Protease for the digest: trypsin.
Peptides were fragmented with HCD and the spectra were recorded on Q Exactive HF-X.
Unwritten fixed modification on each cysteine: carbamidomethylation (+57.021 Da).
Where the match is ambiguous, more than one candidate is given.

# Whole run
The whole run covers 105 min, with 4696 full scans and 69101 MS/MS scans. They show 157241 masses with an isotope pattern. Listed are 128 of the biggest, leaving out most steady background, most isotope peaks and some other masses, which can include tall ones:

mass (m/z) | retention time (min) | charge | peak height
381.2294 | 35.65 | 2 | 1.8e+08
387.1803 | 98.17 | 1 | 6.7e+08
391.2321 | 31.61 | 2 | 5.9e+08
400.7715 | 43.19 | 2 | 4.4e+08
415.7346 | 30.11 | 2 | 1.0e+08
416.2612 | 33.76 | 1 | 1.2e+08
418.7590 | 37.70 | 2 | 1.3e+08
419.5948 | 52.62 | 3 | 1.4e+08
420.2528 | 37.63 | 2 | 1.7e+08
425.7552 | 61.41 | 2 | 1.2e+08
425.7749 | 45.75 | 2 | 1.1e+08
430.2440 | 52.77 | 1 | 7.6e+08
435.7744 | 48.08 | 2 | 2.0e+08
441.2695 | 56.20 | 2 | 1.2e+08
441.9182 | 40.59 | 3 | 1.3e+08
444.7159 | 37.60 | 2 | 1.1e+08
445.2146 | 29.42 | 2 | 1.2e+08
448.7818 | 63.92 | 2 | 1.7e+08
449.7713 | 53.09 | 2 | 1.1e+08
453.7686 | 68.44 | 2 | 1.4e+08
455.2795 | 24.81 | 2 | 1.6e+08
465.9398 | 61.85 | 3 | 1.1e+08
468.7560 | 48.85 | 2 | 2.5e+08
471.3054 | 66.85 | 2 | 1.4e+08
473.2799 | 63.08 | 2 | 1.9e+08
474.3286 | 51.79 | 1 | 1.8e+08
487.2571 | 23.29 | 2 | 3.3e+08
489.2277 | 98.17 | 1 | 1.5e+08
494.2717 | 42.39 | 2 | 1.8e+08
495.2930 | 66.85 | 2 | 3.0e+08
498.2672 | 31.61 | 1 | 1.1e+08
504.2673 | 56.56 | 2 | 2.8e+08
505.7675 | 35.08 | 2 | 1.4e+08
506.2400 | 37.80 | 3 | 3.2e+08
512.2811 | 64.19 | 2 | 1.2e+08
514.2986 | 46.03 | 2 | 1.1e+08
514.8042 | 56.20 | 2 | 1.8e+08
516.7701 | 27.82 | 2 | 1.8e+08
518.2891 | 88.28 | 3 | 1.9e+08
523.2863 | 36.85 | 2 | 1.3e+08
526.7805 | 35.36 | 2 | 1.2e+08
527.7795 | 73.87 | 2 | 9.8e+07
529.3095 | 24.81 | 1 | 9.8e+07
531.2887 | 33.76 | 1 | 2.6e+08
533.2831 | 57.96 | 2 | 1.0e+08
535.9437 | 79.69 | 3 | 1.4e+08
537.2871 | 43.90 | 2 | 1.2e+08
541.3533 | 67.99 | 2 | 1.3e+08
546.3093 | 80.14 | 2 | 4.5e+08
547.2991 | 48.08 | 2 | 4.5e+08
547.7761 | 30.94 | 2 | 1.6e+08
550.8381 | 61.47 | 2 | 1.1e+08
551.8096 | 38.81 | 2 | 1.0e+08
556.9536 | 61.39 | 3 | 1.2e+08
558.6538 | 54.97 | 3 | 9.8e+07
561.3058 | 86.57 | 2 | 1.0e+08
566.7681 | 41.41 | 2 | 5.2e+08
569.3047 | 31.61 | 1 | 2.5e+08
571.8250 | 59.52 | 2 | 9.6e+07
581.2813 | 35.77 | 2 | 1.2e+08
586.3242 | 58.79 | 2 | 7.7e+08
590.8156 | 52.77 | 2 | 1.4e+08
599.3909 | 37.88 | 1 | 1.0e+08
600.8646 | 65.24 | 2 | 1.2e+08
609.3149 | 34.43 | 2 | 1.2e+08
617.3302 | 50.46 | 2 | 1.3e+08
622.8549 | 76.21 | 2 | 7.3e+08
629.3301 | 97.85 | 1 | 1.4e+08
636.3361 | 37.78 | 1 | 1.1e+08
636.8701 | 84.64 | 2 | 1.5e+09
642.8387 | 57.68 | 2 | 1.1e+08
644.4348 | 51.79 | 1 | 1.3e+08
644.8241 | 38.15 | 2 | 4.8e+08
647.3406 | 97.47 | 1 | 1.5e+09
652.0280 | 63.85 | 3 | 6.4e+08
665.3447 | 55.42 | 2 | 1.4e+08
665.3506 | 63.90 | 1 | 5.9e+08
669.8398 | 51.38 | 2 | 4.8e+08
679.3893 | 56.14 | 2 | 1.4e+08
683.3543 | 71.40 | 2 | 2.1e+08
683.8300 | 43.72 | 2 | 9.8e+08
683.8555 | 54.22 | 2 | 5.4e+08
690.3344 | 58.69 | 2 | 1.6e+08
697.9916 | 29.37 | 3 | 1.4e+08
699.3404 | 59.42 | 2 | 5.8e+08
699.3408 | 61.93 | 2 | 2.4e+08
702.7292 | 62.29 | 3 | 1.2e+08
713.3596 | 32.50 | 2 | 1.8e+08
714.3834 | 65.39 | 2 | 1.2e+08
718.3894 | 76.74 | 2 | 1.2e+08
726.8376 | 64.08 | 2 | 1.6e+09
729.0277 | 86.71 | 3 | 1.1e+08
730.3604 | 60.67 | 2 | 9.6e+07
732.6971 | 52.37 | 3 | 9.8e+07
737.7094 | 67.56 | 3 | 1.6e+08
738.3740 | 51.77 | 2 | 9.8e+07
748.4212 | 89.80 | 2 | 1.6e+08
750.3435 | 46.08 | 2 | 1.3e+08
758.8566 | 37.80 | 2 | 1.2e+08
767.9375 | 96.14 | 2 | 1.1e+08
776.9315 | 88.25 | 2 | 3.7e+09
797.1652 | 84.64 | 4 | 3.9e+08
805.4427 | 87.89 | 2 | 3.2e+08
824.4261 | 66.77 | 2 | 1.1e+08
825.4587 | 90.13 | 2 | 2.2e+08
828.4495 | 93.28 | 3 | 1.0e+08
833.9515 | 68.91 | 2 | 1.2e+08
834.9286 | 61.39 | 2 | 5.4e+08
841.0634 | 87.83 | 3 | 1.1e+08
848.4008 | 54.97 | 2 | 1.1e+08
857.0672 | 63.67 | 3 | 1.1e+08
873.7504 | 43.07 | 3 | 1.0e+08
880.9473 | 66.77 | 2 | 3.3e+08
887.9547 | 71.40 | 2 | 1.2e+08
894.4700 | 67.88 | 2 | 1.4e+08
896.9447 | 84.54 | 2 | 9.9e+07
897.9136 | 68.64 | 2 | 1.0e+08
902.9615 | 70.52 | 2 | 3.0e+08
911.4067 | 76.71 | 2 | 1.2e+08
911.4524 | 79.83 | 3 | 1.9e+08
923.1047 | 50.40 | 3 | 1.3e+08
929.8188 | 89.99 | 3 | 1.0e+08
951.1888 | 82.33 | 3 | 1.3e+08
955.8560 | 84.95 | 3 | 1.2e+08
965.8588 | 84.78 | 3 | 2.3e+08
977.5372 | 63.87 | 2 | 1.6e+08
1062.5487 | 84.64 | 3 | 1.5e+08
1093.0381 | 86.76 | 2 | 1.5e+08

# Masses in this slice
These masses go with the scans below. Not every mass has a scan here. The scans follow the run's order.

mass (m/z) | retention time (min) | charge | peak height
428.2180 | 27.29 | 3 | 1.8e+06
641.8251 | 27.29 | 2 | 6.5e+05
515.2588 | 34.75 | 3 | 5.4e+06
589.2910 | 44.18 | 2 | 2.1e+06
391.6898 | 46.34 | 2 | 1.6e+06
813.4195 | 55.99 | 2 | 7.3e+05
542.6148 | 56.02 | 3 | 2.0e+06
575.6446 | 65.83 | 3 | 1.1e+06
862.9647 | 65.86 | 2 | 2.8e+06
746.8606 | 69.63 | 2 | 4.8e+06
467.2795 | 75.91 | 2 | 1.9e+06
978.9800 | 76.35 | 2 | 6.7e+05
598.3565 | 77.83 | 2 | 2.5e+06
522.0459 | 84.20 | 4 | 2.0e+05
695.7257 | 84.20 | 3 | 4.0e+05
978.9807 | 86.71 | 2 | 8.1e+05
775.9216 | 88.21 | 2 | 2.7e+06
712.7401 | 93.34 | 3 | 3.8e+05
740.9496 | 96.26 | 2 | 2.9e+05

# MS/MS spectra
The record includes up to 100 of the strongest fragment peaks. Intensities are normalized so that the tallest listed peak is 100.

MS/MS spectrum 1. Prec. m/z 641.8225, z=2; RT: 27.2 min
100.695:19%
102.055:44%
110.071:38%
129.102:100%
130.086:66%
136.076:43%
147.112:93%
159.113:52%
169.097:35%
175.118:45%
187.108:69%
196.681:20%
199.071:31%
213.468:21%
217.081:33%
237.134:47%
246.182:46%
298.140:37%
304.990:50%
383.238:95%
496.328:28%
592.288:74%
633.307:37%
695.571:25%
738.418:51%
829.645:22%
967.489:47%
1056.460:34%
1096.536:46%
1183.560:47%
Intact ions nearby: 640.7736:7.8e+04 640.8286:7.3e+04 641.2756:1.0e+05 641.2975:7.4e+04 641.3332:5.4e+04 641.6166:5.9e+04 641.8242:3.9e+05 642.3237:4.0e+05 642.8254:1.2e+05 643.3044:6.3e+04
Best match: VSENDNQIHVK (99%)
Identified fragments: {"y1": 147.112, "y2": 246.182, "y3": 383.238, "y4": 496.328, "y6": 738.418, "y8": 967.489, "y9": 1096.536, "y10": 1183.560, "y10^2+": 592.288, "b2": 187.108, "y1-H2O": 129.102, "y1-NH3": 130.086, "b2-H2O": 169.097, "b3-H2O": 298.140, "a2": 159.113, "precursor-NH3^2+": 633.307, "int(SE-H2O)": 199.071, "int(SE)": 217.081, "int(HV)": 237.134, "immonium E": 102.055, "immonium H": 110.071}

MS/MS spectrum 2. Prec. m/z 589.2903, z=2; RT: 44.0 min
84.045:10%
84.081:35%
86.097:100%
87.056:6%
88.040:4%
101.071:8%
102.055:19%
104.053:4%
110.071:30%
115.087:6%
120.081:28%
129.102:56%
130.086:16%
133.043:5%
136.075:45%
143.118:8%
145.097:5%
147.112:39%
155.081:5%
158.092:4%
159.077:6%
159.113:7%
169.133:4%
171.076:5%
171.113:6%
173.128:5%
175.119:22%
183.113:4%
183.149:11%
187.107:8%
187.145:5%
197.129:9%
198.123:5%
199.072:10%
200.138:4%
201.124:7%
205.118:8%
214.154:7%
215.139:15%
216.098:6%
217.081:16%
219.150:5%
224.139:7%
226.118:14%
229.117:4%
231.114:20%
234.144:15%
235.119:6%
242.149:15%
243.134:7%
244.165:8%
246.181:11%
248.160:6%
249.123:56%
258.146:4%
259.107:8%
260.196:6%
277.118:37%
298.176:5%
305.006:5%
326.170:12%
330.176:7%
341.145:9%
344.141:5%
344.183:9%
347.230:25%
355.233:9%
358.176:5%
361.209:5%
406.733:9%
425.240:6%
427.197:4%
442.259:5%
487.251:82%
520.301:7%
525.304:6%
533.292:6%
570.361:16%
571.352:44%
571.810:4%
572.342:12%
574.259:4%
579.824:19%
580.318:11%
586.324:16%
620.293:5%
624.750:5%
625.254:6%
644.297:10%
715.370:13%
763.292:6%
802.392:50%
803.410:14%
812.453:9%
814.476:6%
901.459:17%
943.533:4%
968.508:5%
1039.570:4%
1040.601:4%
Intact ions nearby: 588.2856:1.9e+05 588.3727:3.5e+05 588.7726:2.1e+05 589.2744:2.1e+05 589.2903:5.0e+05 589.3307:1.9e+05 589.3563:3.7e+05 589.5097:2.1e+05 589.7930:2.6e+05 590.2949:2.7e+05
Best match: EFVSEVPGGEK (98%)
Identified fragments: {"y1": 147.112, "y5": 487.251, "y6": 586.324, "y7": 715.370, "y8": 802.392, "y9": 901.459, "b2": 277.118, "y1-H2O": 129.102, "y1-NH3": 130.086, "y2-H2O": 258.146, "b2-H2O": 259.107, "b3-H2O": 358.176, "a1": 102.055, "a2": 249.123, "int(EVP)": 326.170, "int(PGGE)": 341.145, "immonium E-H2O": 84.045, "immonium K-NH3": 84.081, "immonium F": 120.081}

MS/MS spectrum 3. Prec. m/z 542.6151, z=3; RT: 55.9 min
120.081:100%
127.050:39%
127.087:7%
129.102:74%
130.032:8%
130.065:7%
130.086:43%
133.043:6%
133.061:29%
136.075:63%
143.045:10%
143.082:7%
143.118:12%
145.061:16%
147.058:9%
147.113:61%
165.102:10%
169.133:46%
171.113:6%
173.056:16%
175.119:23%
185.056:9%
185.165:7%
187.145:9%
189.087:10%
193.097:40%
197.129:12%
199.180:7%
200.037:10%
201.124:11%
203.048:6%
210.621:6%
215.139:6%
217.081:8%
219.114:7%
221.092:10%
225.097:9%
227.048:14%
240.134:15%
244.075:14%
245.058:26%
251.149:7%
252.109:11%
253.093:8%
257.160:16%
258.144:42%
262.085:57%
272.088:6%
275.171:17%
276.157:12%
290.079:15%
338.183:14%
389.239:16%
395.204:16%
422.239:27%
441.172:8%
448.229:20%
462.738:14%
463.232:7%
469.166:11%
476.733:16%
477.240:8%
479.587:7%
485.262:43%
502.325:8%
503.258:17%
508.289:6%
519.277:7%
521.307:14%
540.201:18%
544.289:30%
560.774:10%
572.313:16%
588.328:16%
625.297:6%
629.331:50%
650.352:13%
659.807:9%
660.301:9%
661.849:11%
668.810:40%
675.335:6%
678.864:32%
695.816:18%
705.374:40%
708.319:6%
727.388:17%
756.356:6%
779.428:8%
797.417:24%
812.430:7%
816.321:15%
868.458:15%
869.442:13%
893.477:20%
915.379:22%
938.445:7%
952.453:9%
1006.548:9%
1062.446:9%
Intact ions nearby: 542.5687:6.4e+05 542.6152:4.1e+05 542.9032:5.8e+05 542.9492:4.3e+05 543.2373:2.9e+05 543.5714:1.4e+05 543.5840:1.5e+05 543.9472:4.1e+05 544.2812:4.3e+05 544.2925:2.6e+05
Best match: GDPVGGHINNYLLEK (99%)
Identified fragments: {"y1": 147.113, "y2": 276.157, "y3": 389.239, "y4": 502.325, "y6": 779.428, "y7": 893.477, "y8": 1006.548, "y9^2+": 572.313, "y11^2+": 629.331, "y12^2+": 678.864, "y13^2+": 727.388, "y13^3+": 485.262, "b2": 173.056, "y1-H2O": 129.102, "y1-NH3": 130.086, "y2-H2O": 258.144, "a2": 145.061, "int(GGH)": 252.109, "int(PVGGH)": 448.229, "int(YLLE)": 519.277, "immonium Y": 136.075}

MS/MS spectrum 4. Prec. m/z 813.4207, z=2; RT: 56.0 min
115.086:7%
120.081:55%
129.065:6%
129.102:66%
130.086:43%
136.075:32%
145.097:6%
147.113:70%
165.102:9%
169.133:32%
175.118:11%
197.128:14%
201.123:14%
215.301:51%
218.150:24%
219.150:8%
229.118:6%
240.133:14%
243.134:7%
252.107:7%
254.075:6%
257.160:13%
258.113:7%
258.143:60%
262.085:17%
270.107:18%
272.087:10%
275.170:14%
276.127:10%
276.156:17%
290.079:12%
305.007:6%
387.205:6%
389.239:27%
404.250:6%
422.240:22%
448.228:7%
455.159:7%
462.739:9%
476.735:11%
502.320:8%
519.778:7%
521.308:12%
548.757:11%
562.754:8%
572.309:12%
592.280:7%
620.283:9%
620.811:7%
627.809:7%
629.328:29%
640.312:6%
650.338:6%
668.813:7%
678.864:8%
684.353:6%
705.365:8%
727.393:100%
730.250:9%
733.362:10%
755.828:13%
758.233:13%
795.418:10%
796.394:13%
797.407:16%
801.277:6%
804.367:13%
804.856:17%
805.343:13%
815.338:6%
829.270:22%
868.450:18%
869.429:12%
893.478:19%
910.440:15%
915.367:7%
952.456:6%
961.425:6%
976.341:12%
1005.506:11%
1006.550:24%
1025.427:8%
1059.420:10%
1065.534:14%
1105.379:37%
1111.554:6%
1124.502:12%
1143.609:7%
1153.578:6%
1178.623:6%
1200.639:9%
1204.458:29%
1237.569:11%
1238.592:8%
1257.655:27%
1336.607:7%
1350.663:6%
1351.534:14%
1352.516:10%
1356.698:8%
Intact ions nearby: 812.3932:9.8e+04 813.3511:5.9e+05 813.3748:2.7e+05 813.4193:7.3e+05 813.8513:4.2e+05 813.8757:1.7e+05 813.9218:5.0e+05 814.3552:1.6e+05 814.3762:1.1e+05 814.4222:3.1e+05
The same neutral mass as scan 3, at another charge and at about the same time. The peaks in common include scan 3's y3, y4, y7, y8, y9^2+, y11^2+, y12^2+ and y13^2+.
Best match: GDPVGGHINNYLLEK (99%)
Identified fragments: {"y1": 147.113, "y2": 276.156, "y3": 389.239, "y4": 502.320, "y7": 893.478, "y8": 1006.550, "y9": 1143.609, "y9^2+": 572.309, "y10": 1200.639, "y11": 1257.655, "y11^2+": 629.328, "y12^2+": 678.864, "y13^2+": 727.393, "b3": 270.107, "b7": 620.283, "b8": 733.362, "b11": 1124.502, "b11^2+": 562.754, "b13": 1350.663, "y1-H2O": 129.102, "y1-NH3": 130.086, "y2-H2O": 258.143, "y11-NH3^2+": 620.811, "a7": 592.280, "a8": 705.365, "int(GGH)": 252.107, "int(PVGGH)": 448.228, "immonium Y": 136.075}

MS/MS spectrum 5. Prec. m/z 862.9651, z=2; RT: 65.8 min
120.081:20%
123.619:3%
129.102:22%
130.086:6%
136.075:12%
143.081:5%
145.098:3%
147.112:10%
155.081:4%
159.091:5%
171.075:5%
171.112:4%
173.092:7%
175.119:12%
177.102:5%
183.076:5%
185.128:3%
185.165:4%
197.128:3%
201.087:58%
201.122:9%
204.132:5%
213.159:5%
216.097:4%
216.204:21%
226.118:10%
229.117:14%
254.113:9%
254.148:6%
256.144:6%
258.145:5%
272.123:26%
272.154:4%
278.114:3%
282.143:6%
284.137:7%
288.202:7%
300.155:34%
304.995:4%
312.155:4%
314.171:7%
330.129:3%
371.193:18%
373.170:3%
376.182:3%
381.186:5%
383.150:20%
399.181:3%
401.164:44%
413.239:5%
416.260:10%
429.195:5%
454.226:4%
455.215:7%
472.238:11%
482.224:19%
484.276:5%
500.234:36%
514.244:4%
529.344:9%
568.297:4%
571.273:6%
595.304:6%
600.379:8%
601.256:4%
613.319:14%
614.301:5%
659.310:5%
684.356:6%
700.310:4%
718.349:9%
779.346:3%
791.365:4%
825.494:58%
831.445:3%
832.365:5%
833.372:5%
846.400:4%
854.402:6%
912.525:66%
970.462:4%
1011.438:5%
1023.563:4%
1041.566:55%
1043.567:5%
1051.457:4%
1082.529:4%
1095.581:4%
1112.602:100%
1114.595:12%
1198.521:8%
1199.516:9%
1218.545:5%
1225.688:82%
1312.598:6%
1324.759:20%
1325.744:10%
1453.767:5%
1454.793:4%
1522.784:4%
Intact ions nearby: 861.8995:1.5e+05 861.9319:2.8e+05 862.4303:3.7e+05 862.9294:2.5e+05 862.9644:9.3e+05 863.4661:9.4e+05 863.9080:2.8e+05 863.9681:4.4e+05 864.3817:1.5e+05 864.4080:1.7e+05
Best match: EAAEVIAESPQALQLR (99%)
Identified fragments: {"y1": 175.119, "y2": 288.202, "y3": 416.260, "y4": 529.344, "y5": 600.379, "y7": 825.494, "y8": 912.525, "y9": 1041.566, "y10": 1112.602, "y11": 1225.688, "y12": 1324.759, "b2": 201.087, "b3": 272.123, "b4": 401.164, "b5": 500.234, "b6": 613.319, "b7": 684.356, "y9-H2O": 1023.563, "y10-NH3": 1095.581, "b2-H2O": 183.076, "b3-H2O": 254.113, "b5-H2O": 482.224, "b6-H2O": 595.304, "a2": 173.092, "a4": 373.170, "a5": 472.238, "int(AA)": 143.081, "int(IA)": 185.128, "int(VI-CO)": 185.165, "int(EV-CO)": 201.122, "int(VI)": 213.159, "int(PQ)": 226.118, "int(EV)": 229.117, "int(IAE)": 314.171, "int(AAEV)": 371.193}
Further peaks fit a co-eluting peptide: EAVLLFTENETNSEK [z=2] - y1 147.112, b3 300.155, b4 413.239, y9 1051.457, y10 1198.521

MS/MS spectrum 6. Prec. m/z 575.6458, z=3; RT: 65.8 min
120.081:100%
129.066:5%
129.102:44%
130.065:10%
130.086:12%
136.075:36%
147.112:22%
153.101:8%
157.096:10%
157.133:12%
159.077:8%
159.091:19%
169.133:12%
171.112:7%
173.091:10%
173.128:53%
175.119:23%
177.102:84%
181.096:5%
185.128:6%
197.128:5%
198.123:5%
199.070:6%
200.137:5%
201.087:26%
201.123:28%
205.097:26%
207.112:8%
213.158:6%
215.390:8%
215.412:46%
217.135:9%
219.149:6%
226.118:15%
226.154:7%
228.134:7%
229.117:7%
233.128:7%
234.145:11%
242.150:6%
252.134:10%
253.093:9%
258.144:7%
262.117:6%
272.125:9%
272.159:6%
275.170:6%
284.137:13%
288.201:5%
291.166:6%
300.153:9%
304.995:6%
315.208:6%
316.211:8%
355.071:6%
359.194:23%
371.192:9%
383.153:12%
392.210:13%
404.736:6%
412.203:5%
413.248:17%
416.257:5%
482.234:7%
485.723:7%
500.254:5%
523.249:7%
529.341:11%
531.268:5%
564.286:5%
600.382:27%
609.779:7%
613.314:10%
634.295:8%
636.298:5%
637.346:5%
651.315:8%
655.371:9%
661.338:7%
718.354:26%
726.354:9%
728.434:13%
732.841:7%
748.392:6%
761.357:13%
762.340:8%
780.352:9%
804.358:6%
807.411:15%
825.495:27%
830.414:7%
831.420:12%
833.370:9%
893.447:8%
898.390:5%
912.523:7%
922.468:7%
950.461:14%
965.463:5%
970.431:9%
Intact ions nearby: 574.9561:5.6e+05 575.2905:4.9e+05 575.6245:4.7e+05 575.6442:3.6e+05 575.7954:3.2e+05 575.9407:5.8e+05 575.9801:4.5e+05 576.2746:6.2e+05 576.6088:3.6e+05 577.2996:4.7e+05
Same neutral mass as scan 5, at another charge and at about the same time. Shared peaks include that scan's b6, y1, y2, y3, y4, y5, y7 and y8.
Best match: EAAEVIAESPQALQLR (99%)
Identified fragments: {"y1": 175.119, "y2": 288.201, "y3": 416.257, "y4": 529.341, "y5": 600.382, "y6": 728.434, "y7": 825.495, "y7^2+": 413.248, "y8": 912.523, "b2": 201.087, "b3": 272.125, "b6": 613.314, "y7-NH3^2+": 404.736, "b4-H2O": 383.153, "b5-H2O": 482.234, "a2": 173.091}

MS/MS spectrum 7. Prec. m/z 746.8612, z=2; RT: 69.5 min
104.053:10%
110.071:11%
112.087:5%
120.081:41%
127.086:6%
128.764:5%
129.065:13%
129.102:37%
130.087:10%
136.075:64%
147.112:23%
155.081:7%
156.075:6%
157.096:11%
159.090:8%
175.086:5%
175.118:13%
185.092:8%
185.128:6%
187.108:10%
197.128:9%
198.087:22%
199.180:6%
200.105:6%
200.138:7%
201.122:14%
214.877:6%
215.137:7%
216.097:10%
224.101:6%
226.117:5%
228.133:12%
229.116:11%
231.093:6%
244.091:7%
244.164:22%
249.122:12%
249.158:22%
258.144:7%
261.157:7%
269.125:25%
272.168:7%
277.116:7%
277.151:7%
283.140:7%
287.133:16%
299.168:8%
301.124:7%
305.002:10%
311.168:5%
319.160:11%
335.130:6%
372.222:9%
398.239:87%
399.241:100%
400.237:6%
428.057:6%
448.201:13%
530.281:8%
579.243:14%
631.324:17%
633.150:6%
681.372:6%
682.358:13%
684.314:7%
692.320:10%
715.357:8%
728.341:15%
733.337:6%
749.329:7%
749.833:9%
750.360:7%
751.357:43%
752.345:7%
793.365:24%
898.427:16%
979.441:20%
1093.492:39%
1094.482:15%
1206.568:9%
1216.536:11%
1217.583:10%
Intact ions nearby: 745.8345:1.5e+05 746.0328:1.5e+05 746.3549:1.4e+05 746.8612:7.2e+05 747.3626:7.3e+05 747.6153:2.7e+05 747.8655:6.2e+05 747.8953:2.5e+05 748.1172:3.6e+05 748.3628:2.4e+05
Best match: GASAINWTLMEGDK (99%)
Identified fragments: {"y1": 147.112, "y3": 319.160, "y4": 448.201, "y5": 579.243, "y6": 692.320, "y7": 793.365, "y8": 979.441, "y9": 1093.492, "y10": 1206.568, "b2": 129.065, "b3": 216.097, "b4": 287.133, "y1-H2O": 129.102, "y1-NH3": 130.087, "b3-H2O": 198.087, "b4-H2O": 269.125, "int(AIN)": 299.168, "immonium M": 104.053, "immonium W": 159.090}

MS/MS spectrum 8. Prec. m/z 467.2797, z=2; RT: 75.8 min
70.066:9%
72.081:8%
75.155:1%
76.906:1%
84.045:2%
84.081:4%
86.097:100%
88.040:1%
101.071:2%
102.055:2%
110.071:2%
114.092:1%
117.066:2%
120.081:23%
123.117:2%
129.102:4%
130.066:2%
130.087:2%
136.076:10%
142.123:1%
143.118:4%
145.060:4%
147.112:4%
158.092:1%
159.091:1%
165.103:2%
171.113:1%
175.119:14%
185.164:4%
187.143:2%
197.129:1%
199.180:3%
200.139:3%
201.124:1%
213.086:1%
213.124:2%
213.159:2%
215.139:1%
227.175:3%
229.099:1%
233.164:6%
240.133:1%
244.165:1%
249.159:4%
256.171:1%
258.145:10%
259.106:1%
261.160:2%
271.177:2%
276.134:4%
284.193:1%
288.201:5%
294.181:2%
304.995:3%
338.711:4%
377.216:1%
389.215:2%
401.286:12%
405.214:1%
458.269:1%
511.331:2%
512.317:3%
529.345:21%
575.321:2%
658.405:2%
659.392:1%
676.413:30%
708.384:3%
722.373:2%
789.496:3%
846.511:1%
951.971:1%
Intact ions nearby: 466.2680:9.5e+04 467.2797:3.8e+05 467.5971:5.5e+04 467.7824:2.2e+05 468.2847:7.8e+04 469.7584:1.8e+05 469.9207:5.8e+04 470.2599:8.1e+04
Best match: SGLFQLLR (99%)
Identified fragments: {"y1": 175.119, "y2": 288.201, "y3": 401.286, "y4": 529.345, "y5": 676.413, "y5^2+": 338.711, "y6": 789.496, "y7": 846.511, "b2": 145.060, "b3": 258.145, "b4": 405.214, "y1-NH3": 158.092, "y2-NH3": 271.177, "y4-H2O": 511.331, "y4-NH3": 512.317, "y5-NH3": 659.392, "b3-H2O": 240.133, "a2": 117.066, "a4": 377.216, "precursor-H2O^2+": 458.269, "int(GL-CO)": 143.118, "int(GL)": 171.113, "int(LL-CO)": 199.180, "int(LL)": 227.175, "int(LF-CO)": 233.164, "int(LF)": 261.160, "int(FQ)": 276.134, "int(LFQ)": 389.215, "immonium Q-NH3": 84.045, "immonium L/I": 86.097, "immonium Q": 101.071, "immonium F": 120.081}

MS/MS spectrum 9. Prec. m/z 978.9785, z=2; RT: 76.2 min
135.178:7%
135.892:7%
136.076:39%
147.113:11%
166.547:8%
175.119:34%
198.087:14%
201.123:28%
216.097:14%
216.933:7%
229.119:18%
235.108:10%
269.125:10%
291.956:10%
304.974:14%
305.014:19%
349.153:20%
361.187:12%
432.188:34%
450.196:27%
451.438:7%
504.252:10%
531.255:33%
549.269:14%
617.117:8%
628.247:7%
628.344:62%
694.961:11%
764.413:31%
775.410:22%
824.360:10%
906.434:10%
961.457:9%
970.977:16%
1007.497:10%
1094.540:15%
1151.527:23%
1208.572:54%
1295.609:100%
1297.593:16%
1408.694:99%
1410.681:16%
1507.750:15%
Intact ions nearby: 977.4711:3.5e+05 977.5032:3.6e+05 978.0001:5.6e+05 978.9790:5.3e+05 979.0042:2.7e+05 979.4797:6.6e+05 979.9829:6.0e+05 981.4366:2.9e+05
Best match: YANTVLSGGSTMFPGIADR (99%)
Identified fragments: {"y1": 175.119, "y3": 361.187, "y6": 628.344, "y7": 775.410, "y8": 906.434, "y9": 1007.497, "y9^2+": 504.252, "y10": 1094.540, "y12": 1208.572, "y13": 1295.609, "y14": 1408.694, "y15": 1507.750, "b2": 235.108, "b3": 349.153, "b4": 450.196, "b5": 549.269, "b4-H2O": 432.188, "b5-H2O": 531.255, "int(NT-H2O)": 198.087, "int(TV)": 201.123, "int(NT)": 216.097, "immonium Y": 136.076}

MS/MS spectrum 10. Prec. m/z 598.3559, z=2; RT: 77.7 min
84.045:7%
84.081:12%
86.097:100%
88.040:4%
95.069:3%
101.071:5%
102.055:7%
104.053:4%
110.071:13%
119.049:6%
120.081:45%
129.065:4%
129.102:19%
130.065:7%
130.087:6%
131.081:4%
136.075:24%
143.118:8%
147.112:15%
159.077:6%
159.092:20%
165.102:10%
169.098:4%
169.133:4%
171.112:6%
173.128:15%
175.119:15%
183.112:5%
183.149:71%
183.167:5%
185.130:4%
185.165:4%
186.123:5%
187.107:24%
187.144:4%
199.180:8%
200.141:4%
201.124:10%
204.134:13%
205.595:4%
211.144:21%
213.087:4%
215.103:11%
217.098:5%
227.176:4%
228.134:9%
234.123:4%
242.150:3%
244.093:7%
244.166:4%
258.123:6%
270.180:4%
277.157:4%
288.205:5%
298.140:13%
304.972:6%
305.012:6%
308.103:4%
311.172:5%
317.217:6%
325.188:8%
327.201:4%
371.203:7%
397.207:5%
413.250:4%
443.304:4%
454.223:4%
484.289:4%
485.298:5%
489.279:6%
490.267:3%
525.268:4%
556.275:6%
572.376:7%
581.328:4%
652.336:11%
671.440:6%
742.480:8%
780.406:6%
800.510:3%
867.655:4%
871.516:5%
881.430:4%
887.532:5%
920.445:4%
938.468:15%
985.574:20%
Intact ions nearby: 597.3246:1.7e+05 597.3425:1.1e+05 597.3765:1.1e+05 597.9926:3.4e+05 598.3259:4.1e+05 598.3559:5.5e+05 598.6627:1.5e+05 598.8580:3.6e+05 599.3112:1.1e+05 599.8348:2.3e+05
Best match: PINEAVAALLGK (99%)
Identified fragments: {"y1": 147.112, "y2": 204.134, "y3": 317.217, "y6": 572.376, "y7": 671.440, "y8": 742.480, "y9": 871.516, "y10": 985.574, "b2": 211.144, "b3": 325.188, "b4": 454.223, "b5": 525.268, "y1-H2O": 129.102, "y1-NH3": 130.087, "y2-H2O": 186.123, "y2-NH3": 187.107, "y10-H2O^2+": 484.289, "a2": 183.149, "int(AVA)": 242.150, "immonium E-H2O": 84.045, "immonium K-NH3": 84.081, "immonium L/I": 86.097, "immonium E": 102.055}

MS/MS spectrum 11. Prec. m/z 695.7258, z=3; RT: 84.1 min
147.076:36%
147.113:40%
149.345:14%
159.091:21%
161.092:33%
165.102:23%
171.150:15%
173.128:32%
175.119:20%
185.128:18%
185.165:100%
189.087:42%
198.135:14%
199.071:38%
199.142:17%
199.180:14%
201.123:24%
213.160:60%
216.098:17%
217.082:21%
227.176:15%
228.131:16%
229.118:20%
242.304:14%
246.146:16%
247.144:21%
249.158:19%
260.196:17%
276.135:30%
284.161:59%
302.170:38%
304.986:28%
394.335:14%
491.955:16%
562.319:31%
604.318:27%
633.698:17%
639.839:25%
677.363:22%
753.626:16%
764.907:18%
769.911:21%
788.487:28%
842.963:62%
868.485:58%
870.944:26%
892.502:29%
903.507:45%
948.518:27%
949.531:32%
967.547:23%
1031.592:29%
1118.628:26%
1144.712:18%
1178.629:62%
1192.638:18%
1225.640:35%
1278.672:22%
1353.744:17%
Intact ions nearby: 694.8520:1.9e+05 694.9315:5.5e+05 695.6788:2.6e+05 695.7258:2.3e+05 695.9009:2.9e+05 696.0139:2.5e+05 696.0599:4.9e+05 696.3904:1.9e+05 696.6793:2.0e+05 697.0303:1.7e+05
Best match: TSLVFALKEEVGTLHEALK (99%)
Identified fragments: {"y1": 147.113, "y2": 260.196, "y8": 868.485, "y9": 967.547, "y11": 1225.640, "y12": 1353.744, "y12^2+": 677.363, "y15^2+": 842.963, "y16^2+": 892.502, "b2": 189.087, "b3": 302.170, "y9-H2O": 949.531, "y11-H2O^2+": 604.318, "b3-H2O": 284.161, "a2": 161.092}

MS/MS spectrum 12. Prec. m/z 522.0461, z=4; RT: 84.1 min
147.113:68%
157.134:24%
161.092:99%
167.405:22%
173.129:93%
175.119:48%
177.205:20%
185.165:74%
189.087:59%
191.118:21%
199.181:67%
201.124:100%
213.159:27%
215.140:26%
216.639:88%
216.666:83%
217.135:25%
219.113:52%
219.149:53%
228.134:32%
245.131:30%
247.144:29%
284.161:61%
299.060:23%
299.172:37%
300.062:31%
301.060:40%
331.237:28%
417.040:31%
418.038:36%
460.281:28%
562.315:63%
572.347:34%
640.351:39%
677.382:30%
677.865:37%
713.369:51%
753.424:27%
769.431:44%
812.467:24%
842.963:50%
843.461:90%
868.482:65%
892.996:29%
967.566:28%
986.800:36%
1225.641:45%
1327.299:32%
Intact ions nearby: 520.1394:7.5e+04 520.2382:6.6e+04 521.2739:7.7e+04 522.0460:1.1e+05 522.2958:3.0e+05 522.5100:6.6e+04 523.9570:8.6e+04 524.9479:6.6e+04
Same neutral mass as scan 11, at another charge and at about the same time. The peaks in common include that scan's b2, y1, y8, y9, y11 and y15^2+.
Best match: TSLVFALKEEVGTLHEALK (99%)
Identified fragments: {"y1": 147.113, "y3": 331.237, "y4": 460.281, "y5^2+": 299.172, "y8": 868.482, "y9": 967.566, "y11": 1225.641, "y12^2+": 677.382, "y14^2+": 769.431, "y15^2+": 842.963, "y15^3+": 562.315, "b2": 189.087, "b3-H2O": 284.161, "a2": 161.092, "y15^2+ isotope": 843.461}

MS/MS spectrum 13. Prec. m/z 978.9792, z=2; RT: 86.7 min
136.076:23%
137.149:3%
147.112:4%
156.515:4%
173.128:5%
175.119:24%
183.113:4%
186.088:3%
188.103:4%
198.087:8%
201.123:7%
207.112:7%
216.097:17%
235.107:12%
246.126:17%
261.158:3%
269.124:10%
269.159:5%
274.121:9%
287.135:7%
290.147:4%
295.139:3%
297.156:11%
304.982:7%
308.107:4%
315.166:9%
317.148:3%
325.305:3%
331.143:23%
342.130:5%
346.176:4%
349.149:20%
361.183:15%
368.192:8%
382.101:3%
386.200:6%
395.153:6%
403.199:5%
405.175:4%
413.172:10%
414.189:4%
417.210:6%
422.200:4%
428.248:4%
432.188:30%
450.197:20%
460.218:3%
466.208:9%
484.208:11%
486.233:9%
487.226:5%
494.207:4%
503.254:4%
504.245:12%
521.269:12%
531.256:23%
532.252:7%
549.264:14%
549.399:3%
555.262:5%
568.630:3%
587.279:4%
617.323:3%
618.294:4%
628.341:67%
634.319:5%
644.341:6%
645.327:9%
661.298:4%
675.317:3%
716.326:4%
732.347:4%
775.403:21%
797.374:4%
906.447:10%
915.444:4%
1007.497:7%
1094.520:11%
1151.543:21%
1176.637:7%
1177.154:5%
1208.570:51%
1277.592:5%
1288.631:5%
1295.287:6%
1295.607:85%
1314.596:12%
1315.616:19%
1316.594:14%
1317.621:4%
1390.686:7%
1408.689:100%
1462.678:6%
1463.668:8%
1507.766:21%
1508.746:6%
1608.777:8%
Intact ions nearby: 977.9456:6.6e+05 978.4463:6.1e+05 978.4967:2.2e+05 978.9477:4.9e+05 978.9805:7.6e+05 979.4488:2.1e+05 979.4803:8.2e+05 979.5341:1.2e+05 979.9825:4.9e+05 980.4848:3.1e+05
Same precursor as scan 9, but 11 min later. Recurring here: scan 9's y8, y9, y9^2+, y10, y12, y13, y14 and y15.
Best match: YANTVLSGGSTMFPGIADR (99%)
Identified fragments: {"y1": 175.119, "y2": 290.147, "y3": 361.183, "y6": 628.341, "y7": 775.403, "y8": 906.447, "y9": 1007.497, "y9^2+": 504.245, "y10": 1094.520, "y11": 1151.543, "y12": 1208.570, "y13": 1295.607, "y14": 1408.689, "y15": 1507.766, "y16": 1608.777, "b2": 235.107, "b3": 349.149, "b4": 450.197, "b5": 549.264, "y13-H2O": 1277.592, "y14-H2O": 1390.686, "b3-H2O": 331.143, "b4-H2O": 432.188, "b5-H2O": 531.256, "b6-H2O": 644.341, "b6-NH3": 645.327, "b7-NH3": 732.347, "a2": 207.112, "a4": 422.200, "a5": 521.269, "int(TV-CO)": 173.128, "int(TV-H2O)": 183.113, "int(AN)": 186.088, "int(NT-CO)": 188.103, "int(NT-H2O)": 198.087, "int(TV)": 201.123, "int(NT)": 216.097, "int(ANT-H2O)": 269.124, "int(ANT)": 287.135, "int(NTV-H2O)": 297.156, "int(NTV)": 315.166, "int(ANTV)": 386.200, "int(NTVL)": 428.248, "immonium Y": 136.076}

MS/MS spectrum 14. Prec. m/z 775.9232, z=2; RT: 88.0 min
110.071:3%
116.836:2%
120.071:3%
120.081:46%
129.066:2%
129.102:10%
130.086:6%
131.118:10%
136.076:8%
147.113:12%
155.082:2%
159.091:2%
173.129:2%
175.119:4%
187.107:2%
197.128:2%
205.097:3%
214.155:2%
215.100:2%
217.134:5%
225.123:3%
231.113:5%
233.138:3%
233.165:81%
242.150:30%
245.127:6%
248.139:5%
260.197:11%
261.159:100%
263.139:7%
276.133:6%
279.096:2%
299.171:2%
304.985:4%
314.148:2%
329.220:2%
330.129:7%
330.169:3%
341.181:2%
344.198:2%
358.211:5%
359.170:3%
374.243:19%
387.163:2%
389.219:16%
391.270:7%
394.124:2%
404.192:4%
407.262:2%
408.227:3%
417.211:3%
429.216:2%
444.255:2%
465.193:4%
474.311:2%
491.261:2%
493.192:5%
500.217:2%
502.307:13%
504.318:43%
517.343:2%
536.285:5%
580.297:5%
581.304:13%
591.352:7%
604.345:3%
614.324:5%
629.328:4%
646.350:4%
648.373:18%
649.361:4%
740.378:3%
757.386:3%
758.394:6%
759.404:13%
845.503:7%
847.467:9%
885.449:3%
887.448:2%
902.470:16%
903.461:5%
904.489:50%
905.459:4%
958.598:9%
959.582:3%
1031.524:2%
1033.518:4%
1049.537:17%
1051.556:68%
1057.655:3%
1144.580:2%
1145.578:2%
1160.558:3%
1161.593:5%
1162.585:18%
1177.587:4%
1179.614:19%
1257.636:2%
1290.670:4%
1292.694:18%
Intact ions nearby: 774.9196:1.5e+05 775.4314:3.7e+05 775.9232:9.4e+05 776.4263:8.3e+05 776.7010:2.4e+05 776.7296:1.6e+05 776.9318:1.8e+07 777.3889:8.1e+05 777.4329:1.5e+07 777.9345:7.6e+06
Best match: none found

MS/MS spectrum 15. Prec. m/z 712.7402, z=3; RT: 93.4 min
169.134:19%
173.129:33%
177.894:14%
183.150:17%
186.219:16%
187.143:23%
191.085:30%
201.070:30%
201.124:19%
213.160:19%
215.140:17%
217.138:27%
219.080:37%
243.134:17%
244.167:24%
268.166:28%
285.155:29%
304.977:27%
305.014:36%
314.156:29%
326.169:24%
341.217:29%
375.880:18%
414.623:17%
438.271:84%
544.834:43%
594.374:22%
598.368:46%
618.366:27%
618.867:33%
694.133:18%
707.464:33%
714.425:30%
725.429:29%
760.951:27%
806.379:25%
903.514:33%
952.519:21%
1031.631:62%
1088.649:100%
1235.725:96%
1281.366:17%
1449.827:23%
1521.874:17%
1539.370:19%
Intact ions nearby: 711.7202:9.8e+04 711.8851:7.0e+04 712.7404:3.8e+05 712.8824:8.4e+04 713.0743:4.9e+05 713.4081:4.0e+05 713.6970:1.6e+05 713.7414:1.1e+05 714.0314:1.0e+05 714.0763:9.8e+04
Best match: MSLGNLATIFGPNLLRPPPK (99%)
Identified fragments: {"y2": 244.167, "y3": 341.217, "y4": 438.271, "y5": 594.374, "y6": 707.464, "y9": 1031.631, "y10": 1088.649, "y10^2+": 544.834, "y11": 1235.725, "y11^2+": 618.366, "y13^2+": 725.429, "y14^2+": 760.951, "b2": 219.080, "b2-H2O": 201.070, "b3-H2O": 314.156, "a2": 191.085, "int(SL-CO)": 173.129, "int(TI-CO)": 187.143, "int(SL)": 201.124, "int(TI)": 215.140, "int(LGN)": 285.155, "y11^2+ isotope": 618.867}

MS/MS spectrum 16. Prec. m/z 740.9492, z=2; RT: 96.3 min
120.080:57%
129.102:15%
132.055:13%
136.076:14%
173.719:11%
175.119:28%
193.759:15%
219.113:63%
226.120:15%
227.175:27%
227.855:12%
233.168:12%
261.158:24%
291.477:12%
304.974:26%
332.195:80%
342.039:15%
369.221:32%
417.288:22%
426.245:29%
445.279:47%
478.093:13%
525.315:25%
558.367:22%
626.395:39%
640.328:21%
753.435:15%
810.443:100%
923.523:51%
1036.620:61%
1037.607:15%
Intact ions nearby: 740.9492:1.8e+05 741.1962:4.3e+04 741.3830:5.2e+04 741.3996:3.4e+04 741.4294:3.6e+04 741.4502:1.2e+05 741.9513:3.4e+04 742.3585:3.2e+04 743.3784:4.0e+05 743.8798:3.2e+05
Best match: AFLILLGLDVGPPR (99%)
Identified fragments: {"y1": 175.119, "y3": 369.221, "y4": 426.245, "y5": 525.315, "y7": 753.435, "y8": 810.443, "y9": 923.523, "y10": 1036.620, "b2": 219.113, "b3": 332.195, "b4": 445.279, "b5": 558.367, "a4": 417.288, "int(LI)": 227.175, "int(FL)": 261.158, "immonium F": 120.080}

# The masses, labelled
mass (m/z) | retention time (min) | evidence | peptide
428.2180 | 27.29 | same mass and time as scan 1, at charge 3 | VSENDNQIHVK
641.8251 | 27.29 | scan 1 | VSENDNQIHVK
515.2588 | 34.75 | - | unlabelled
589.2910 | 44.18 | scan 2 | EFVSEVPGGEK
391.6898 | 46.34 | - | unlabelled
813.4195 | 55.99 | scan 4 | GDPVGGHINNYLLEK
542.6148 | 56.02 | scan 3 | GDPVGGHINNYLLEK
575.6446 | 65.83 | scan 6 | EAAEVIAESPQALQLR
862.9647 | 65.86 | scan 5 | EAAEVIAESPQALQLR
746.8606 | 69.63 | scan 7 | GASAINWTLMEGDK
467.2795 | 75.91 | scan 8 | SGLFQLLR
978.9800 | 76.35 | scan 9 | YANTVLSGGSTMFPGIADR
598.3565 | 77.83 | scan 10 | PINEAVAALLGK
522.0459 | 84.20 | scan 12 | TSLVFALKEEVGTLHEALK
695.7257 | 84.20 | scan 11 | TSLVFALKEEVGTLHEALK
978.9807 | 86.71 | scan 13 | YANTVLSGGSTMFPGIADR
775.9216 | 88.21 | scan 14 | unlabelled
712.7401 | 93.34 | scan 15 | MSLGNLATIFGPNLLRPPPK
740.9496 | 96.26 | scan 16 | AFLILLGLDVGPPR